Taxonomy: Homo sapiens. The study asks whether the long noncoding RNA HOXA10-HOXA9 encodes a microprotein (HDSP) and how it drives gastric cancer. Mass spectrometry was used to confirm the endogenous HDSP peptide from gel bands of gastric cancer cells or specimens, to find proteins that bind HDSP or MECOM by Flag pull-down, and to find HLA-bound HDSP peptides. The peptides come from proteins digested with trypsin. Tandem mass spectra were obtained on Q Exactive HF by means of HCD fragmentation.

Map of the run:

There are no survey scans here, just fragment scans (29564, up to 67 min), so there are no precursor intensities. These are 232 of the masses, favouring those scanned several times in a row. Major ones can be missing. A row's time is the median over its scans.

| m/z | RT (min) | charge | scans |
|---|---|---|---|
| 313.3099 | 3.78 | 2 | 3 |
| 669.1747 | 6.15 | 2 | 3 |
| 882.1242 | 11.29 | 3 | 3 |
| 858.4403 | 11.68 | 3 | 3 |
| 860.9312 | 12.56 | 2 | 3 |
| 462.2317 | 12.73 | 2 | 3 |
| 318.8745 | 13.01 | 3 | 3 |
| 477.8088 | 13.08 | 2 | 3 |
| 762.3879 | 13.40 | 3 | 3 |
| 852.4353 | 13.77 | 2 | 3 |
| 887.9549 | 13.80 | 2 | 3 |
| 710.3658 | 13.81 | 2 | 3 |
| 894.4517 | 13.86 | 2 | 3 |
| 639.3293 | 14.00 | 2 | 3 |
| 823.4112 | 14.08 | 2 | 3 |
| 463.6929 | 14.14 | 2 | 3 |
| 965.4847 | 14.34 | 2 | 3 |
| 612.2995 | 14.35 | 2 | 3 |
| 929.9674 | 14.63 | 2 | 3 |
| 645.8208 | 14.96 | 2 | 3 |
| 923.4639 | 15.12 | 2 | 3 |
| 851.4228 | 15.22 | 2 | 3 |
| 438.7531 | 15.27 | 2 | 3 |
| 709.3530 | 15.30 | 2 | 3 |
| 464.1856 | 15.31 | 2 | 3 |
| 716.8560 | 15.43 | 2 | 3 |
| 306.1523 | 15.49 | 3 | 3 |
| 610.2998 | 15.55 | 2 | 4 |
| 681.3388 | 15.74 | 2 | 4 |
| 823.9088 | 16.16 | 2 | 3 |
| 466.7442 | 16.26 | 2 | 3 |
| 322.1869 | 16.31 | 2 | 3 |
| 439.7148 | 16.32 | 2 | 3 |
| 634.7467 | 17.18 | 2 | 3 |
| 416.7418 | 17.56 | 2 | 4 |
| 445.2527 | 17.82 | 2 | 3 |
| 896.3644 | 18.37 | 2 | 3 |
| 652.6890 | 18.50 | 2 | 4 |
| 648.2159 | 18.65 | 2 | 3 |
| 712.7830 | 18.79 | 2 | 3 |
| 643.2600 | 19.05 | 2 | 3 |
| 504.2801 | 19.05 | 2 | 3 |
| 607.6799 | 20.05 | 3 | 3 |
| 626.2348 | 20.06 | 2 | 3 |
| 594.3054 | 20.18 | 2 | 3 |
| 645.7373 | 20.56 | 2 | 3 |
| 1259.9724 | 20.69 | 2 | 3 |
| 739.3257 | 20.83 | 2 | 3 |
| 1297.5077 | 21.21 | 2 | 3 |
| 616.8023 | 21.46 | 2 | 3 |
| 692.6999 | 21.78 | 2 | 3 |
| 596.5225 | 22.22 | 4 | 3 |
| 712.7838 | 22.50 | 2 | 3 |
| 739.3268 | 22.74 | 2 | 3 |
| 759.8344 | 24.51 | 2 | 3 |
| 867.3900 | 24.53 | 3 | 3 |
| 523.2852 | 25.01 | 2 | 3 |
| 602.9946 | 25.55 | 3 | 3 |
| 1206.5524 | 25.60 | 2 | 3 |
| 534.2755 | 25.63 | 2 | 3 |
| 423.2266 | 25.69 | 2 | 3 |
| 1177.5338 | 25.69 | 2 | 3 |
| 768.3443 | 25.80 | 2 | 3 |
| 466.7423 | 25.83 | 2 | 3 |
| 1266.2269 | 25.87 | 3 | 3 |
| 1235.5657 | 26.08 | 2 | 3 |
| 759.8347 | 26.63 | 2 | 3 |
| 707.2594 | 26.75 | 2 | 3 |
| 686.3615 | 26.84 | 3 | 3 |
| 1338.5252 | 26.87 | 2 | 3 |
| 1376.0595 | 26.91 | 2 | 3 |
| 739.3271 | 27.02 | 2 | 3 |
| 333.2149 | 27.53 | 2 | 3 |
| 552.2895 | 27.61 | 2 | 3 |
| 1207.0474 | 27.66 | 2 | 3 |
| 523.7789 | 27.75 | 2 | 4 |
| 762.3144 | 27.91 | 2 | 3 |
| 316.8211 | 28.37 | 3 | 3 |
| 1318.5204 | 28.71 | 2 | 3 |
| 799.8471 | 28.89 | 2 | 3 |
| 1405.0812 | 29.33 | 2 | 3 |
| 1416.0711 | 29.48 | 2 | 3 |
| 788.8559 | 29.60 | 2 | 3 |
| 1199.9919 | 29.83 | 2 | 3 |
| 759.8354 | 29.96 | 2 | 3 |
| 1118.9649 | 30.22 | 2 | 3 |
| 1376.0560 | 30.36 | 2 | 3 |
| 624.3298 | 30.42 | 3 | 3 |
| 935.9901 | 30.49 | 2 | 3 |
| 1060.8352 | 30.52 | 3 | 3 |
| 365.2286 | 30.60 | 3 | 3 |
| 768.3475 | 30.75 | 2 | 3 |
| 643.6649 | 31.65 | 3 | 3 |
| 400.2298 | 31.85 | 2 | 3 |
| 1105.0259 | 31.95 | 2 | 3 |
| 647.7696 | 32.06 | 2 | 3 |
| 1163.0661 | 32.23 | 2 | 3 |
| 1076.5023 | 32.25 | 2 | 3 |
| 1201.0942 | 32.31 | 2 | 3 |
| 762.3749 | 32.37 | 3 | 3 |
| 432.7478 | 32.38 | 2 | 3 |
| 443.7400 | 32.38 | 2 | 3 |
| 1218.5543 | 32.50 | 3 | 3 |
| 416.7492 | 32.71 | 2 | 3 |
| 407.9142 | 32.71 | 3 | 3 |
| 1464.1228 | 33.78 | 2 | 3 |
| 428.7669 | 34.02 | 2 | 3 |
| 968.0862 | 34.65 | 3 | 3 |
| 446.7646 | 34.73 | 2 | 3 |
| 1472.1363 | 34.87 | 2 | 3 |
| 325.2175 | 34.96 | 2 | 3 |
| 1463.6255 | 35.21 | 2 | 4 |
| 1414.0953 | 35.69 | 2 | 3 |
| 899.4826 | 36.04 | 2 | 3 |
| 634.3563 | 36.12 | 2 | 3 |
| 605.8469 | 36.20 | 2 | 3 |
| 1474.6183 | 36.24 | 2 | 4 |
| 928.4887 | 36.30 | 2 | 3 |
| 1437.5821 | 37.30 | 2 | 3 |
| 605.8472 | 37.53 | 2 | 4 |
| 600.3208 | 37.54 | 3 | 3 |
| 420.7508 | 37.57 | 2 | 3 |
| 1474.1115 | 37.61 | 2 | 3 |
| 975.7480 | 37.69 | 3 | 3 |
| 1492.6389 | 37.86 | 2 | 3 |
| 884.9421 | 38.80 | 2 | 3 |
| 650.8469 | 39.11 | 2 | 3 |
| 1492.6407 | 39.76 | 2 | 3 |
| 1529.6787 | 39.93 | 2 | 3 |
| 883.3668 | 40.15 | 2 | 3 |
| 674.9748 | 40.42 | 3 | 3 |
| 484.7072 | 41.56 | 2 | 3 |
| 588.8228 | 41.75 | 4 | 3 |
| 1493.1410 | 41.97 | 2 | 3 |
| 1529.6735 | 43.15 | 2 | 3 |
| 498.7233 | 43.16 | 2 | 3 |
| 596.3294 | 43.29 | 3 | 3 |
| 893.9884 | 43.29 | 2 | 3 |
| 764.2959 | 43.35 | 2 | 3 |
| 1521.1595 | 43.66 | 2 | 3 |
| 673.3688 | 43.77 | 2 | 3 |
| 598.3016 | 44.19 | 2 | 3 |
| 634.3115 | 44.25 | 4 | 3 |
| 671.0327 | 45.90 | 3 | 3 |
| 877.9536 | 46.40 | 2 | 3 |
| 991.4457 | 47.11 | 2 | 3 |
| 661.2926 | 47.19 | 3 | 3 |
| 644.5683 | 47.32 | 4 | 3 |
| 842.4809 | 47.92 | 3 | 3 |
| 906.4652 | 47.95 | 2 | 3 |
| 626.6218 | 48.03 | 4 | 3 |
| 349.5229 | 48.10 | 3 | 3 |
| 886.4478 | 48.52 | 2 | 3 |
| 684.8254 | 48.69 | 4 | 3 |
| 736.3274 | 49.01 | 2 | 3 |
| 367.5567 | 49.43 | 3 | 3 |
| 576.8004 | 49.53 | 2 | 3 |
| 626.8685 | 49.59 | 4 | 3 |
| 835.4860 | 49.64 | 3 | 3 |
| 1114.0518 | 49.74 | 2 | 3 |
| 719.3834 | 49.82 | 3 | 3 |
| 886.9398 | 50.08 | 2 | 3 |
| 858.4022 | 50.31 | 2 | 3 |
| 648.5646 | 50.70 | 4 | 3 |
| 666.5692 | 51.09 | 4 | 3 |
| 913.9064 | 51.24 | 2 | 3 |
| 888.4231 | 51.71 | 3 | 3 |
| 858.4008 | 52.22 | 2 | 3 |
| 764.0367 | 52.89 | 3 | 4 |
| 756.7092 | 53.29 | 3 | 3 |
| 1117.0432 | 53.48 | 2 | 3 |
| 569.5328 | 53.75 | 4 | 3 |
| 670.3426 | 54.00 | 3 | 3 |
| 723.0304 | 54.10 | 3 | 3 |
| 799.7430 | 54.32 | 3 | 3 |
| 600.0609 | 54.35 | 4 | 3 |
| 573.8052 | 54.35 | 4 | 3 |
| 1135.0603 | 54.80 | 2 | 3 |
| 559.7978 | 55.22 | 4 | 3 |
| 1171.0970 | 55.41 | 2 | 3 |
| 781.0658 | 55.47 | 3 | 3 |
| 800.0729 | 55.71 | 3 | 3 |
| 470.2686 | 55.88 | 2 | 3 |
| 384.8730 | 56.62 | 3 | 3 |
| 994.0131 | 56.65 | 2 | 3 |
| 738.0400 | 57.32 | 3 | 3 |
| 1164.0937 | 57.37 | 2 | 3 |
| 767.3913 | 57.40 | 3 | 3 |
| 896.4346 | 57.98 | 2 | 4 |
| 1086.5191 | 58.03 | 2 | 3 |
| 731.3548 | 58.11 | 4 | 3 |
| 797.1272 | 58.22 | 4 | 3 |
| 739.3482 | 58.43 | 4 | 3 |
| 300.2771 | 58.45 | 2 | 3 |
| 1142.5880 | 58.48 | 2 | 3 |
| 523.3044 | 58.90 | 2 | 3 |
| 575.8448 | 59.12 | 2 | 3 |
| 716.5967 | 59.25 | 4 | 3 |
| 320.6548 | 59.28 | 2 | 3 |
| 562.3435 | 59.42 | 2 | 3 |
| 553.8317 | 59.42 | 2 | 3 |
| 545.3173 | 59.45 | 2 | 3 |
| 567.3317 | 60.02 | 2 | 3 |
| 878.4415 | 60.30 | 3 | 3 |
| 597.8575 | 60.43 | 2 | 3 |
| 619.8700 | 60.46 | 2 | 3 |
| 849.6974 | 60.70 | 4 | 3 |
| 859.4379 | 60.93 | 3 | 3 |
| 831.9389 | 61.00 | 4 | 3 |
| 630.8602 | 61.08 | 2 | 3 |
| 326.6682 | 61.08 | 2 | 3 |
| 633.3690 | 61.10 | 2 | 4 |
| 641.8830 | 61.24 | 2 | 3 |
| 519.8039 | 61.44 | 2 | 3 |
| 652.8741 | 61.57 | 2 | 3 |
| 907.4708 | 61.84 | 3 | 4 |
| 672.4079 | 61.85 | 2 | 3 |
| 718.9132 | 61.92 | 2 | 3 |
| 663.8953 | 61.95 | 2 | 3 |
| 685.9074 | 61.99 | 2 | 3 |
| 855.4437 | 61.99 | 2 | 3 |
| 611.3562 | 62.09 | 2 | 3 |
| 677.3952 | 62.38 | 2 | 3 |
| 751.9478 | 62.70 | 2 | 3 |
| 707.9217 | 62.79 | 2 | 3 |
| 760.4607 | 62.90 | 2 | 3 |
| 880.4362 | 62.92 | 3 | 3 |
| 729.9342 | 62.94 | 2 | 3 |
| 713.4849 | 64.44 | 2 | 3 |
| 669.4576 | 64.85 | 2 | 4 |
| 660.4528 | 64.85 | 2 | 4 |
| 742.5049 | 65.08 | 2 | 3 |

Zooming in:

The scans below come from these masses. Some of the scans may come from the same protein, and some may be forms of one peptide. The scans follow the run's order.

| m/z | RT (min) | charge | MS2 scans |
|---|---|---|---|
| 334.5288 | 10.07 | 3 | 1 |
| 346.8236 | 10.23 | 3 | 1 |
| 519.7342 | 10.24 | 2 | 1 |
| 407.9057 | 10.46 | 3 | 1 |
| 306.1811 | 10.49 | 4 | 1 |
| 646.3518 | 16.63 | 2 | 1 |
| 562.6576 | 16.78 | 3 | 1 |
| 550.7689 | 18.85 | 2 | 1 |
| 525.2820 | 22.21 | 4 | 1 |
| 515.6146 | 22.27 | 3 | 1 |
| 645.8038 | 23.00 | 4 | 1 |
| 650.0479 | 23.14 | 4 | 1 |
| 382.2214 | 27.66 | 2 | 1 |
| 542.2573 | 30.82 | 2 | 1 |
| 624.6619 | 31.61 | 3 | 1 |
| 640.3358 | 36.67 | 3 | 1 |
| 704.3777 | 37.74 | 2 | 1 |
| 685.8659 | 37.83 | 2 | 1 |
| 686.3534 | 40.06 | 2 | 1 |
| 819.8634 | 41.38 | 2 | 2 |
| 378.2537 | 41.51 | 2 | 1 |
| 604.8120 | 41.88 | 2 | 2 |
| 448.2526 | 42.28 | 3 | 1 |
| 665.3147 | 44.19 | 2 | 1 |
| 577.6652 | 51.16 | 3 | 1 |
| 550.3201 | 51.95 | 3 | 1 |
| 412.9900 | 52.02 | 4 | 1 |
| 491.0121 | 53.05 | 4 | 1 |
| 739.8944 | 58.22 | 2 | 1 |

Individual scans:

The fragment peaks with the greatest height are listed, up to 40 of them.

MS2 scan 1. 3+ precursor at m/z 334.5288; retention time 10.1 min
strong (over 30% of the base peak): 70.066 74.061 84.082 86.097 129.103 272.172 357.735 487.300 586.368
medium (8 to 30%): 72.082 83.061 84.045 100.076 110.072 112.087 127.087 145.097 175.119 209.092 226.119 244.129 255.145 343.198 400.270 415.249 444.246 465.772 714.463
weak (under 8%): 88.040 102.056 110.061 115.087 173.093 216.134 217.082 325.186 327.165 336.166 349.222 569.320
Top candidate: ATDKVSKPR
Assignment confidence: near certain
Other candidates: none found
Protein: F-box only protein 30 (FBXO30, Q8TB52)
Assignments: 70.066 imm P, 72.082 imm V, 74.061 imm T, 84.082 imm K-NH3, 88.040 imm D, 112.087 imm R-NH3, 145.097 a2, 173.093 b2, 175.119 y1, 216.134 int(SK), 217.082 int(TD), 244.129 int(DK), 255.145 y2-NH3, 272.172 y2, 343.198 int(DKV), 349.222 y6-NH3^2, 357.735 y6^2, 400.270 y3, 415.249 y7^2, 444.246 int(TDKV), 465.772 y8^2, 487.300 y4, 586.368 y5, 714.463 y6

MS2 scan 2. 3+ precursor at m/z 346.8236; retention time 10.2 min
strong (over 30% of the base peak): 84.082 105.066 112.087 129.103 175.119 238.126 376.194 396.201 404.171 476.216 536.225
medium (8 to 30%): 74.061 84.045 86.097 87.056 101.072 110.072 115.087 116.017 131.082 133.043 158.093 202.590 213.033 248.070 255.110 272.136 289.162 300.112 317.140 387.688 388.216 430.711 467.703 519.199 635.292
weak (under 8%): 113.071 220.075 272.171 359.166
Top candidate: SC(cam)RVC(cam)SNR
Assignment confidence: near certain
Other candidates: none found
Protein: Small ribosomal subunit protein uS14 (RPS29, P62273)
Assignments: 87.056 imm N, 112.087 imm R-NH3, 133.043 imm C(cam), 158.093 y1-NH3, 175.119 y1, 202.590 b3^2, 220.075 a2, 248.070 b2, 272.136 y2-NH3, 289.162 y2, 317.140 int(C(cam)R), 359.166 y3-NH3, 376.194 y3, 387.688 y6-NH3^2, 396.201 y6^2, 404.171 b3, 467.703 y7-NH3^2, 476.216 y7^2, 519.199 y4-NH3, 536.225 y4, 635.292 y5

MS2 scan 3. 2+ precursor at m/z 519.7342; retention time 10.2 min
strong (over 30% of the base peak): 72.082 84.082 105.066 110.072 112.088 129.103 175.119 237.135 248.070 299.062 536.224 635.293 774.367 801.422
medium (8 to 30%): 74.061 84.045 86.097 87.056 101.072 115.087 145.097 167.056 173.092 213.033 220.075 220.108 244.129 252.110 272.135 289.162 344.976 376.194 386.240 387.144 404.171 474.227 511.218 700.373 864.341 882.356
The same neutral mass as scan 2, at another charge and at about the same time. Recurring here: that scan's b2, b3, y1, y2, y3, y4 and y5.
Top candidate: SC(cam)RVC(cam)SNR
Assignment confidence: near certain
Other candidates: none found
Protein: Small ribosomal subunit protein uS14 (RPS29, P62273)
Assignments: 72.082 imm V, 87.056 imm N, 112.088 imm R-NH3, 175.119 y1, 220.075 a2, 248.070 b2, 272.135 y2-NH3, 289.162 y2, 376.194 y3, 387.144 b3-NH3, 404.171 b3, 511.218 p-NH3^2, 536.224 y4, 635.293 y5, 774.367 y6-NH3, 864.341 b7

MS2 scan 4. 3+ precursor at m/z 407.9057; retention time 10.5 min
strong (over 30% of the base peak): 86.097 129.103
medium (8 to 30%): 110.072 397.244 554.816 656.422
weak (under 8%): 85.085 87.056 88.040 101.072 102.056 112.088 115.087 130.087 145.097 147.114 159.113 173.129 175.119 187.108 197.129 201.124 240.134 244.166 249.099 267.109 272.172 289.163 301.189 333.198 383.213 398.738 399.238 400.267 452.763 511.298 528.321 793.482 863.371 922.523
Top candidate: LSVEHKQRPK
Assignment confidence: near certain
Other candidates: none found
Protein: Protein flightless-1 homolog (FLII, Q13045)
Assignments: 86.097 imm L/I, 101.072 imm Q, 102.056 imm E, 110.072 imm H, 112.088 imm R-NH3, 129.103 y1-H2O, 130.087 y1-NH3, 147.114 y1, 159.113 int(SV-CO), 173.129 a2, 187.108 int(SV), 201.124 b2, 244.166 y2, 249.099 int(EH-H2O), 267.109 int(EH), 397.244 y6^2, 400.267 y3, 452.763 y7-H2O^2, 511.298 y8^2, 528.321 y4, 554.816 y9^2, 656.422 y5, 793.482 y6, 922.523 y7

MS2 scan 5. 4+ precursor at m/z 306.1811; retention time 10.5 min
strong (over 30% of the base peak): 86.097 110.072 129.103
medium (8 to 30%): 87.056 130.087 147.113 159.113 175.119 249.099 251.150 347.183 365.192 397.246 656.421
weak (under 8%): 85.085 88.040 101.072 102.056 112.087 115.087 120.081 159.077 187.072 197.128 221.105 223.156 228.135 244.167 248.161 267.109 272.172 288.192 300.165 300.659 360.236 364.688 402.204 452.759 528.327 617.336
The same neutral mass as scan 4, at another charge and at about the same time. Shared peaks include that scan's y1, y2, y4, y5 and y6^2.
Top candidate: LSVEHKQRPK
Assignment confidence: near certain
Other candidates: none found
Protein: Protein flightless-1 homolog (FLII, Q13045)
Assignments: 86.097 imm L/I, 101.072 imm Q, 102.056 imm E, 110.072 imm H, 112.087 imm R-NH3, 129.103 y1-H2O, 130.087 y1-NH3, 147.113 y1, 244.167 y2, 249.099 int(EH-H2O), 267.109 int(EH), 397.246 y6^2, 452.759 y7-H2O^2, 528.327 y4, 656.421 y5

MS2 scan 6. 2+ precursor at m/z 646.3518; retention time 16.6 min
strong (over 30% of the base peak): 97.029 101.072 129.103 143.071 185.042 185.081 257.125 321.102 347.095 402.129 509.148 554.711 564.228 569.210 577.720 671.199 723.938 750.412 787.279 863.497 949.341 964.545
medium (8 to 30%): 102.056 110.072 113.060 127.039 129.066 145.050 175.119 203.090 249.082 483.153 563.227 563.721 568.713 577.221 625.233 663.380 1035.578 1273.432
Top candidate: GAQATLSSTTKAR
Assignment confidence: near certain
Other candidates: none found
Protein: Protein flightless-1 homolog (FLII, Q13045)
Assignments: 101.072 a2, 129.066 b2, 175.119 y1, 257.125 b3, 663.380 y6, 750.412 y7, 863.497 y8, 964.545 y9, 1035.578 y10

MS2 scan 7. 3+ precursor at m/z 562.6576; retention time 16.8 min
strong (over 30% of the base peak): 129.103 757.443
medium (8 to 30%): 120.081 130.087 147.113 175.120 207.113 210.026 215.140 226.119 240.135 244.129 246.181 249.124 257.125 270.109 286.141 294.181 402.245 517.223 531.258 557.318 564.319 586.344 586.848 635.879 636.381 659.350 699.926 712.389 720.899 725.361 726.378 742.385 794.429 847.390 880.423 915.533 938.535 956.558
Relative to scan 1, the neutral mass is about 684.39 Da heavier. Moved by the same mass, divided by the ion's charge: that scan's y2 to 956.558 (y8 here), y6^2 to 699.926 (y12^2 here), y7^2 to 757.443 (y13^2 here).
Top candidate: ATDKVSKPREQISVK
Assignment confidence: near certain
Other candidates: none found
Protein: F-box only protein 30 (FBXO30, Q8TB52)
Assignments: 129.103 y1-H2O, 130.087 y1-NH3, 147.113 y1, 215.140 y4-NH3^2, 246.181 y2, 270.109 b3-H2O, 586.344 y10^2, 586.848 y10^2 iso1, 635.879 y11^2, 636.381 y11^2 iso1, 699.926 y12^2, 720.899 b13^2, 757.443 y13^2, 938.535 y8-H2O, 956.558 y8

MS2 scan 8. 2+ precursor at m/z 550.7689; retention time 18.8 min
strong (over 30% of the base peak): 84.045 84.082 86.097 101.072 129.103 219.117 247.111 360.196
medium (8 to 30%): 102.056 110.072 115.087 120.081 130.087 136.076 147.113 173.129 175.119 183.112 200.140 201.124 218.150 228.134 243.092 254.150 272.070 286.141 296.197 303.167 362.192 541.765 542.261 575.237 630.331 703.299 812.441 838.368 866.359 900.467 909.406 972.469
Top candidate: QC(cam)FRQYAK
Assignment confidence: near certain
Other candidates: none found
Protein: Small ribosomal subunit protein uS14 (RPS29, P62273)
Assignments: 84.045 imm Q-NH3, 84.082 imm K-NH3, 101.072 a1, 120.081 imm F, 129.103 y1-H2O, 130.087 y1-NH3, 136.076 imm Y, 147.113 y1, 200.140 y2-H2O, 201.124 y2-NH3, 218.150 y2, 272.070 b2-NH3, 541.765 p-H2O^2, 542.261 p-NH3^2, 575.237 b4-NH3, 703.299 b5-NH3, 812.441 y6, 866.359 b6-NH3, 972.469 y7

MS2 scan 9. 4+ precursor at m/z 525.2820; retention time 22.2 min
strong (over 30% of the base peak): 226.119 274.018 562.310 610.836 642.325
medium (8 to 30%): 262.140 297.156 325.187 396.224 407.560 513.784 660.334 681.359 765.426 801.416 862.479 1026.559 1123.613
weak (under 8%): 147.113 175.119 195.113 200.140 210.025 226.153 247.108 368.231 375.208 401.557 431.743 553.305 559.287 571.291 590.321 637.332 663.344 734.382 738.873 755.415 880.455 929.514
Top candidate: APQVYTIPPPKEQM(cam)AKDK
Assignment confidence: long shot
Other candidates: APQVYTIPPPKEQMAK(cam)DK, long shot; APQVYTIPPPK(cam)EQMAKDK, long shot
The peaks do not settle the modification site.
Assignments under the best match: 147.113 y1, 262.140 y2, 297.156 b3, 325.187 int(PQV), 368.231 a4, 396.224 b4, 559.287 b5, 642.325 b6-H2O, 660.334 b6, 663.344 y11^2, 755.415 b7-H2O

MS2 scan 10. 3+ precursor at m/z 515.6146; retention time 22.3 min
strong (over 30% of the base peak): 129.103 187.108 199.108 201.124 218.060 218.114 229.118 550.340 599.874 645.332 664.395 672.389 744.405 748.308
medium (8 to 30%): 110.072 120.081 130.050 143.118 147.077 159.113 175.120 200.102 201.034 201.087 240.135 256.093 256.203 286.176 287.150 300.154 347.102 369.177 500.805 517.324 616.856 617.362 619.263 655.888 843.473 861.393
Top candidate: GC(cam)EVVVSGKLRGQR
Assignment confidence: very likely
Other candidates: none found
Protein: Small ribosomal subunit protein uS3 (RPS3, P23396)
Assignments: 175.120 y1, 218.060 b2, 286.176 int(VVS), 347.102 b3, 500.805 y9^2, 550.340 y10^2, 599.874 y11^2, 655.888 y12-NH3^2, 664.395 y12^2, 744.405 y13^2

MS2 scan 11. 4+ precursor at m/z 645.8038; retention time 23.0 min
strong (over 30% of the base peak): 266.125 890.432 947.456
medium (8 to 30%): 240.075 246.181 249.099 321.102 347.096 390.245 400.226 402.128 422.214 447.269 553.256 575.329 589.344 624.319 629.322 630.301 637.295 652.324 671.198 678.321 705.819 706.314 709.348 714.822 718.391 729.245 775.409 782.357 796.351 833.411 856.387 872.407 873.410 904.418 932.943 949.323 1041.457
Top candidate: HQGVMVGMGQKDC(cam)YVGDEAQSKR
Assignment confidence: near certain
Other candidates: none found
Protein: Beta-actin-like protein 2 (ACTBL2, Q562R1)
Assignments: 249.099 b2-NH3, 266.125 b2, 390.245 y3, 422.214 b4, 553.256 b5, 589.344 y5, 652.324 b6, 705.819 b13-H2O^2, 706.314 b13-H2O^2 iso1, 709.348 b7, 714.822 b13^2, 718.391 y6, 796.351 b14^2, 833.411 y7, 873.410 y8-NH3, 890.432 y8

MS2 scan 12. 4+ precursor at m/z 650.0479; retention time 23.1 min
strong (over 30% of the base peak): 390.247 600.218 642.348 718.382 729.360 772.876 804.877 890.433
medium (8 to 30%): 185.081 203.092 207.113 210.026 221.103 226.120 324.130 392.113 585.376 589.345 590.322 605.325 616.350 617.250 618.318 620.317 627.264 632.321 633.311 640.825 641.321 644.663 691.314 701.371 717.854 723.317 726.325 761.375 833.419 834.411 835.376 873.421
Compared with scan 11, this peptide measures about 16.98 Da heavier. The peaks in common include that scan's y3, y5, y6, y7 and y8. Moved by the same mass: that scan's b7 to 726.325.
Top candidate: HQ(deam)GVM(ox)VGMGQKDC(cam)YVGDEAQSKR
Assignment confidence: toss-up
Other candidates: HQGVM(ox)VGMGQKDC(cam)YVGDEAQSKR as its M+1 isotope, long shot
The extra dalton could be deamidation or an isotope peak.
Protein: Beta-actin-like protein 2 (ACTBL2, Q562R1)
Assignments under the best match: 324.130 b3, 390.247 y3, 589.345 y5, 627.264 b17^3, 718.382 y6, 726.325 b7, 833.419 y7, 890.433 y8

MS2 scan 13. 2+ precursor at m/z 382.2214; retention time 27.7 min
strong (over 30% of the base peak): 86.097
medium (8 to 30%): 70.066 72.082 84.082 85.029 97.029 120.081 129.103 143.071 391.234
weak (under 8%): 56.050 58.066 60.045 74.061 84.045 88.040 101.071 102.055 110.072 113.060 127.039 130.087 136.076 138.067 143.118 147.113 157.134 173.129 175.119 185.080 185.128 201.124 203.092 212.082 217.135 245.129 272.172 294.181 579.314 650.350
Top candidate: LASTPFK
Assignment confidence: likely
Other candidates: none found
Protein: Lamina-associated polypeptide 2, isoform alpha (TMPO, P42166), if the peptide is right
Assignments: 60.045 imm S, 70.066 imm P, 74.061 imm T, 84.082 imm K-NH3, 86.097 imm L/I, 120.081 imm F, 129.103 y1-H2O, 130.087 y1-NH3, 147.113 y1, 157.134 a2, 185.128 b2, 217.135 int(PF-CO), 245.129 int(PF), 294.181 y2, 391.234 y3, 579.314 y5, 650.350 y6

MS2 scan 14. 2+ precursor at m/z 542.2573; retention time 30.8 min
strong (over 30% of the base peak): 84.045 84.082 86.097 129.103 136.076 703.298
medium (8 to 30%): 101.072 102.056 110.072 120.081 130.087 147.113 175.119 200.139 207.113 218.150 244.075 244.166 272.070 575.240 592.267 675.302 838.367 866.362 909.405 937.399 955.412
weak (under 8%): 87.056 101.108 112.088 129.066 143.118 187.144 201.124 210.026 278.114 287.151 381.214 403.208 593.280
Top candidate: (pyro)-QC(cam)FRQYAK
Assignment confidence: near certain
Other candidates: none found
Protein: Small ribosomal subunit protein uS14 (RPS29, P62273)
Assignments: 84.045 a1, 84.082 imm K-NH3, 101.072 imm Q, 101.108 imm K, 112.088 imm R-NH3, 120.081 imm F, 129.103 y1-H2O, 130.087 y1-NH3, 136.076 imm Y, 147.113 y1, 200.139 y2-H2O, 201.124 y2-NH3, 218.150 y2, 244.075 a2, 272.070 b2, 381.214 y3, 575.240 b4, 592.267 int(C(cam)FRQ), 675.302 a5, 703.298 b5, 838.367 a6, 866.362 b6, 909.405 a7, 937.399 b7

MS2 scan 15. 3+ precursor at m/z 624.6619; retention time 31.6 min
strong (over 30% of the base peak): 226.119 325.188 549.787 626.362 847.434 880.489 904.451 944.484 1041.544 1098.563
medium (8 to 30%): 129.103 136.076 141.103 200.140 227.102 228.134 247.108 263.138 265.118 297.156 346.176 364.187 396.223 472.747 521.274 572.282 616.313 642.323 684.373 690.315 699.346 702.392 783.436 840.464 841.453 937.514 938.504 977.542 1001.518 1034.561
Top candidate: GPLGDPGPRGPPGLPGTAMK
Assignment confidence: long shot
Other candidates: none found
Protein: Collagen alpha-1(VII) chain (COL7A1, Q02388), if the peptide is right
Assignments: 129.103 y1-H2O, 325.188 b4, 549.787 b12^2, 847.434 b9, 904.451 b10, 1001.518 b11, 1098.563 b12

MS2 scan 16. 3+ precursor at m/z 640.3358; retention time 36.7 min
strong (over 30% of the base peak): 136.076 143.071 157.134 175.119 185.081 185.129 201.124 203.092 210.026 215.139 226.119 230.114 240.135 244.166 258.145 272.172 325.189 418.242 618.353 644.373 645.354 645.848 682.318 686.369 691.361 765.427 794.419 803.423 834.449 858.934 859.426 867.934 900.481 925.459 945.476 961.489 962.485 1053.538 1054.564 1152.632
Top candidate: ALETNTHVKC(cam)FSLAATR
Assignment confidence: near certain
Other candidates: none found
Protein: Tropomodulin-3 (TMOD3, Q9NYL9)
Assignments: 157.134 a2, 175.119 y1, 185.129 b2, 201.124 int(SL), 418.242 y4, 618.353 y6, 765.427 y7, 803.423 y14^2, 858.934 y15-H2O^2, 859.426 y15-NH3^2, 867.934 y15^2, 925.459 y8, 1152.632 y10

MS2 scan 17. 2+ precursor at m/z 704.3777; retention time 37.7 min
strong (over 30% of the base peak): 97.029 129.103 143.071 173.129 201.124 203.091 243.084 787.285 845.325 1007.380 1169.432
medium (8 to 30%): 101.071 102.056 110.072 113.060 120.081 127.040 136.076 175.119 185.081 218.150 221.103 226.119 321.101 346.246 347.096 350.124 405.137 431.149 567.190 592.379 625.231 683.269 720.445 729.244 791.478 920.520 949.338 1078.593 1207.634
Top candidate: SLEGTEAQVFKAK
Assignment confidence: near certain
Other candidates: none found
Protein: Protein flightless-1 homolog (FLII, Q13045)
Assignments: 101.071 imm Q, 102.056 imm E, 120.081 imm F, 129.103 y1-H2O, 173.129 a2, 201.124 b2, 218.150 y2, 346.246 y3, 592.379 y5, 720.445 y6, 791.478 y7, 920.520 y8, 1078.593 y10, 1207.634 y11

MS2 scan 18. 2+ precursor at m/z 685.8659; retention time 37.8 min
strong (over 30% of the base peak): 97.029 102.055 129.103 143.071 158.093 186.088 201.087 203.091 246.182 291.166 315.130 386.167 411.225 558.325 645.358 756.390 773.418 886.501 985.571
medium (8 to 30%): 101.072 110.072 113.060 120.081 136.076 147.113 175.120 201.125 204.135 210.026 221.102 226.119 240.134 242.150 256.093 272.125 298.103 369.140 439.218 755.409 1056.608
Top candidate: NAEAVLQSPGLSGK
Assignment confidence: near certain
Other candidates: none found
Protein: Protein flightless-1 homolog (FLII, Q13045)
Assignments: 101.072 imm Q, 102.055 imm E, 129.103 y1-H2O, 147.113 y1, 158.093 a2, 186.088 b2, 201.087 int(AE), 201.125 int(LS), 204.135 y2, 242.150 int(LQ), 272.125 int(AEA), 291.166 y3, 298.103 b3-NH3, 315.130 b3, 369.140 b4-NH3, 386.167 b4, 558.325 y6, 645.358 y7, 755.409 y8-H2O, 756.390 y8-NH3, 773.418 y8, 886.501 y9, 985.571 y10, 1056.608 y11

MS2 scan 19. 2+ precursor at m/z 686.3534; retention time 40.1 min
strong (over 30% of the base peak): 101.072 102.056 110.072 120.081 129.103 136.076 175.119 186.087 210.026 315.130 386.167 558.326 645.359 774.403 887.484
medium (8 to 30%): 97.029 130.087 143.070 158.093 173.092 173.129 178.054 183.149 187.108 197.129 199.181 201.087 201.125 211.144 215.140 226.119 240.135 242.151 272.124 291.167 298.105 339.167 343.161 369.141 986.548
Against scan 18, the neutral mass is about 0.97 Da heavier. Recurring here: scan 18's b2, b3, b4, y3, y6 and y7. Shifted by that mass: scan 18's y8 to 774.403, y9 to 887.484, y10 to 986.548.
Top candidate: NAEAVLQ(deam)SPGLSGK
Assignment confidence: near certain
Other candidates: none found
Protein: Protein flightless-1 homolog (FLII, Q13045)
Assignments: 102.056 imm E, 129.103 y1-H2O, 130.087 y1-NH3, 158.093 a2, 186.087 b2, 187.108 y2-NH3, 272.124 int(AEA), 291.167 y3, 298.105 b3-NH3, 315.130 b3, 369.141 b4-NH3, 386.167 b4, 558.326 y6, 645.359 y7, 774.403 y8, 887.484 y9, 986.548 y10

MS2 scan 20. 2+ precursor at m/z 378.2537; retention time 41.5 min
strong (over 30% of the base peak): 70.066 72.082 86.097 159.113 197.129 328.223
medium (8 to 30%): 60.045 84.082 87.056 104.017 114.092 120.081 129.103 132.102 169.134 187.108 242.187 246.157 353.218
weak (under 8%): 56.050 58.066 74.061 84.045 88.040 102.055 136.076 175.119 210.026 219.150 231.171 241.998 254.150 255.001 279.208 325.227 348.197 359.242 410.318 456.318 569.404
Top candidate: SVLKPVL
Assignment confidence: near certain
Other candidates: none found
Protein: F-box only protein 30 (FBXO30, Q8TB52)
Assignments: 60.045 a1, 70.066 imm P, 72.082 imm V, 84.082 imm K-NH3, 86.097 imm L/I, 114.092 y1-H2O, 132.102 y1, 159.113 a2, 169.134 int(PV-CO), 187.108 b2, 197.129 int(PV), 231.171 y2, 242.187 int(LK), 325.227 int(KPV), 328.223 y3, 456.318 y4, 569.404 y5

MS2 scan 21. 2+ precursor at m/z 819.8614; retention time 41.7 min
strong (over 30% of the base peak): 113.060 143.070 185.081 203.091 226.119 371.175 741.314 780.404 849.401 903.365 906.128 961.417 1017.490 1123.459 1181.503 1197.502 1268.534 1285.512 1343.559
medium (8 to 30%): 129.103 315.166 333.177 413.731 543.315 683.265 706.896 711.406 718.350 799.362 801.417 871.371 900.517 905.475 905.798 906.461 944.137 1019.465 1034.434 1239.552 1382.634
Top candidate: C(cam)PLAYYGC(cam)TYSQR
Assignment confidence: very likely
Other candidates: none found
Protein: F-box only protein 30 (FBXO30, Q8TB52)
Assignments: 371.175 b3, 871.371 y7, 1034.434 y8, 1197.502 y9, 1268.534 y10

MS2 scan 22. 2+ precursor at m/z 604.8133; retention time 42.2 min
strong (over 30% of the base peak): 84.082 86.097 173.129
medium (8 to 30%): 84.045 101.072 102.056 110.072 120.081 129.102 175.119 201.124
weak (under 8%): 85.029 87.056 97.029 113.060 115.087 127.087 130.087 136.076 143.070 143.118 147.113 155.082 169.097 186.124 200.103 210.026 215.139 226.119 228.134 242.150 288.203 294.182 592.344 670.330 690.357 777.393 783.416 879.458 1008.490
Against scan 17, the neutral mass is about 199.13 Da lighter. Shared peaks include scan 17's b2. Moved by the same mass: scan 17's y3 to 147.113 (y1 here), y7 to 592.344 (y5 here), y10 to 879.458 (y8 here), y11 to 1008.490 (y9 here).
Top candidate: SLEGTEAQVFK
Assignment confidence: near certain
Other candidates: none found
Protein: Protein flightless-1 homolog (FLII, Q13045)
Assignments: 84.045 imm E-H2O, 84.082 imm K-NH3, 86.097 imm L/I, 101.072 imm Q, 102.056 imm E, 120.081 imm F, 129.102 y1-H2O, 130.087 y1-NH3, 147.113 y1, 173.129 a2, 200.103 int(AQ), 201.124 b2, 228.134 int(QV), 294.182 y2, 592.344 y5, 879.458 y8, 1008.490 y9

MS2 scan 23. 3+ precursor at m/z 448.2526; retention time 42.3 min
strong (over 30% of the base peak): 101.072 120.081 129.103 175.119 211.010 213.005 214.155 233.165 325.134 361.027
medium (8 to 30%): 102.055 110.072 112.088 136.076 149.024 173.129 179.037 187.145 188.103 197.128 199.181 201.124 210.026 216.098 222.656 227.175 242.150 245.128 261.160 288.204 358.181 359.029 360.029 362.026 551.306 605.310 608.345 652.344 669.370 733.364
Top candidate: unassigned

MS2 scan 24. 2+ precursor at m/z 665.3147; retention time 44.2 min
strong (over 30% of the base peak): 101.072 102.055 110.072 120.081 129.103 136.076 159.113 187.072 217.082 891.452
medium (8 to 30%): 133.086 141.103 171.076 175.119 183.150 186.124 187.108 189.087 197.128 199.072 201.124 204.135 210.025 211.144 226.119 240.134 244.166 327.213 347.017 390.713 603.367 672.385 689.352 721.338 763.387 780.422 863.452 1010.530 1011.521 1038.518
Top candidate: LGRLYC(cam)QFSEG
Assignment confidence: near certain
Other candidates: none found
Protein: Bifunctional polynucleotide phosphatase/kinase (PNKP, Q96T60)
Assignments: 101.072 imm Q, 102.055 imm E, 120.081 imm F, 136.076 imm Y, 187.072 y2-H2O, 327.213 b3, 603.367 b5, 763.387 b6, 863.452 a7, 891.452 b7, 1038.518 b8

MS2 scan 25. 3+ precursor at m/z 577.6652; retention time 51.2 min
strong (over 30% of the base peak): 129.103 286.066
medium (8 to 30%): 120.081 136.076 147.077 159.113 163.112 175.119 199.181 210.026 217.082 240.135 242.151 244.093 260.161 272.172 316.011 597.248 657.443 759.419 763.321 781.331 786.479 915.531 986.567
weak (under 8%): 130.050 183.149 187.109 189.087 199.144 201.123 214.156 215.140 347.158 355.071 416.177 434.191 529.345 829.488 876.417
Top candidate: KFDQLLAEEKAAVLR
Assignment confidence: very likely
Other candidates: none found
Protein: Myosin-14 (MYH14, Q7Z406)
Assignments: 120.081 imm F, 175.119 y1, 529.345 y5, 657.443 y6, 786.479 y7, 915.531 y8, 986.567 y9

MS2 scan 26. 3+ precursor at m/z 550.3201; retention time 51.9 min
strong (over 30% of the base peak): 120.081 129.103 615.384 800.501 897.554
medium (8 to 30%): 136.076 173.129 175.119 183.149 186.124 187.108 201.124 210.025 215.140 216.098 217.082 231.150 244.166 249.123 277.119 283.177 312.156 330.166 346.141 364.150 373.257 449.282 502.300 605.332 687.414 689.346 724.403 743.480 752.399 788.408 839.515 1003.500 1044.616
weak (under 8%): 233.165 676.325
Top candidate: KFESLFPGKLEVVR
Assignment confidence: near certain
Other candidates: none found
Protein: Protein flightless-1 homolog (FLII, Q13045)
Assignments: 120.081 imm F, 173.129 int(SL-CO), 175.119 y1, 186.124 int(GK), 201.124 int(SL), 217.082 int(ES), 249.123 int(FE-CO), 277.119 int(FE), 283.177 int(PGK), 312.156 int(ESL-H2O), 330.166 int(ESL), 346.141 int(FES-H2O), 364.150 int(FES), 373.257 y3, 449.282 y8^2, 502.300 y4, 605.332 b5, 615.384 y5, 724.403 a6, 743.480 y6, 752.399 b6, 800.501 y7, 897.554 y8, 1044.616 y9

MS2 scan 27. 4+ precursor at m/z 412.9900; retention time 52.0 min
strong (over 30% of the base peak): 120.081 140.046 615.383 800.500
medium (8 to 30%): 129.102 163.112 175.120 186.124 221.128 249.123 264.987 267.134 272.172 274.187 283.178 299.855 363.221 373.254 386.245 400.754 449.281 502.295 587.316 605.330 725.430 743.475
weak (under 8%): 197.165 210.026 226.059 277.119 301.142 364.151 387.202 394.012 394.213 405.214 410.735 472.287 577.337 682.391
Same neutral mass as scan 26, at another charge and at about the same time. The peaks in common include that scan's b5, y1, y3, y4, y5, y6, y7 and y8^2.
Top candidate: KFESLFPGKLEVVR
Assignment confidence: near certain
Other candidates: none found
Protein: Protein flightless-1 homolog (FLII, Q13045)
Assignments: 120.081 imm F, 175.120 y1, 186.124 int(GK), 249.123 int(FE-CO), 274.187 y2, 277.119 int(FE), 283.178 int(PGK), 299.855 y8^3, 364.151 int(FES), 373.254 y3, 387.202 b3-H2O, 400.754 y7^2, 405.214 b3, 449.281 y8^2, 502.295 y4, 577.337 a5, 587.316 b5-H2O, 605.330 b5, 615.383 y5, 743.475 y6, 800.500 y7

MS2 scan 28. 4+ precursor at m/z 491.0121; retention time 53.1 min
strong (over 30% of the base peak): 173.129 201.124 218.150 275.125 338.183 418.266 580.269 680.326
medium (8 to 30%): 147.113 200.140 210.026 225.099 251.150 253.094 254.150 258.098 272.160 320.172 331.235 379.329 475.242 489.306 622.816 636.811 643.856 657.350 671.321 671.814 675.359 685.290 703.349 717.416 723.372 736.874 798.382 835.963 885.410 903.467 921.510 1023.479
Top candidate: unassigned

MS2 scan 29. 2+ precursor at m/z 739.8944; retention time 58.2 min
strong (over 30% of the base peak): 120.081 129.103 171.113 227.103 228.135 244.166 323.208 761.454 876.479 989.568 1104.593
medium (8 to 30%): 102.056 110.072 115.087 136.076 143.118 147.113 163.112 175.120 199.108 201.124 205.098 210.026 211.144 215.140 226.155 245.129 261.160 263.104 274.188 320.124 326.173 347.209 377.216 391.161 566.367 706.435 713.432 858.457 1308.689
Top candidate: VAGFDLDGTLITTR
Assignment confidence: near certain
Other candidates: none found
Protein: Bifunctional polynucleotide phosphatase/kinase (PNKP, Q96T60)
Assignments: 120.081 imm F, 143.118 a2, 171.113 b2, 175.120 y1, 205.098 int(GF), 215.140 int(TL), 228.135 b3, 263.104 int(FD), 320.124 int(GFD), 377.216 y3, 391.161 int(AGFD), 761.454 y7, 876.479 y8, 989.568 y9, 1104.593 y10, 1308.689 y12

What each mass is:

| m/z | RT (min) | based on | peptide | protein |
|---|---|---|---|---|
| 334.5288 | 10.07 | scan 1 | ATDKVSKPR | FBXO30 |
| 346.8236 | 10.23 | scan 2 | SC(cam)RVC(cam)SNR | RPS29 |
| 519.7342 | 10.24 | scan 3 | SC(cam)RVC(cam)SNR | RPS29 |
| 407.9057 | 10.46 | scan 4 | LSVEHKQRPK | FLII |
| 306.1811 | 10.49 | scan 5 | LSVEHKQRPK | FLII |
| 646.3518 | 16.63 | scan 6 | GAQATLSSTTKAR | FLII |
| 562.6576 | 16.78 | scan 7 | ATDKVSKPREQISVK | FBXO30 |
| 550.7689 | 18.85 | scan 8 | QC(cam)FRQYAK | RPS29 |
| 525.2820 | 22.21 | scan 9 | APQVYTIPPPKEQM(cam)AKDK (only a guess) | - |
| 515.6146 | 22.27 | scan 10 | GC(cam)EVVVSGKLRGQR | RPS3 |
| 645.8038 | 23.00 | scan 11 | HQGVMVGMGQKDC(cam)YVGDEAQSKR | ACTBL2 |
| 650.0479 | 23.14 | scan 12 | HQ(deam)GVM(ox)VGMGQKDC(cam)YVGDEAQSKR (uncertain) | ACTBL2 |
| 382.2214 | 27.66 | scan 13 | LASTPFK (uncertain) | TMPO, if the peptide is right |
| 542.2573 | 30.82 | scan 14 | (pyro)-QC(cam)FRQYAK | RPS29 |
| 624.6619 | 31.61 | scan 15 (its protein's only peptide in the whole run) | GPLGDPGPRGPPGLPGTAMK (only a guess) | COL7A1, if the peptide is right (rests on one peptide) |
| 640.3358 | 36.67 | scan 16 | ALETNTHVKC(cam)FSLAATR | TMOD3 |
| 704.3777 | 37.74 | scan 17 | SLEGTEAQVFKAK | FLII |
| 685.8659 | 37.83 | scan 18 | NAEAVLQSPGLSGK | FLII |
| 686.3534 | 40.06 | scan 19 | NAEAVLQ(deam)SPGLSGK | FLII |
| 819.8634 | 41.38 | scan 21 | C(cam)PLAYYGC(cam)TYSQR | FBXO30 |
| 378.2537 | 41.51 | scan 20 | SVLKPVL | FBXO30 |
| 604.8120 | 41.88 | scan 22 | SLEGTEAQVFK | FLII |
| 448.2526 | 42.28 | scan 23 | unknown | - |
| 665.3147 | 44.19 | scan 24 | LGRLYC(cam)QFSEG | PNKP |
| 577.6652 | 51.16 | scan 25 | KFDQLLAEEKAAVLR | MYH14 |
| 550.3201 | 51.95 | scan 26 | KFESLFPGKLEVVR | FLII |
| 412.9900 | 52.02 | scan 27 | KFESLFPGKLEVVR | FLII |
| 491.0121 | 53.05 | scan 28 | unknown | - |
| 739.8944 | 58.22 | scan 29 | VAGFDLDGTLITTR | PNKP |

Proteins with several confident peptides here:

- Scans 1, 7, 20 and 21: 4 peptides of F-box only protein 30 (FBXO30, Q8TB52). These scans cover residues 145-159, 555-567 and 739-745 of its 745 residues.
- Scans 2, 3, 8 and 14: 2 peptides of Small ribosomal subunit protein uS14 (RPS29, P62273). These scans cover residues 20-27 and 41-48 of its 56 residues.
- Scans 4, 5, 6, 17, 18, 19, 22, 26 and 27: 6 peptides of Protein flightless-1 homolog (FLII, Q13045). These scans cover residues 661-673, 747-756, 822-834, 849-862 and 1007-1020 of its 1269 residues.
- Scans 24 and 29: 2 peptides of Bifunctional polynucleotide phosphatase/kinase (PNKP, Q96T60). These scans cover residues 167-180 and 511-521 of its 521 residues.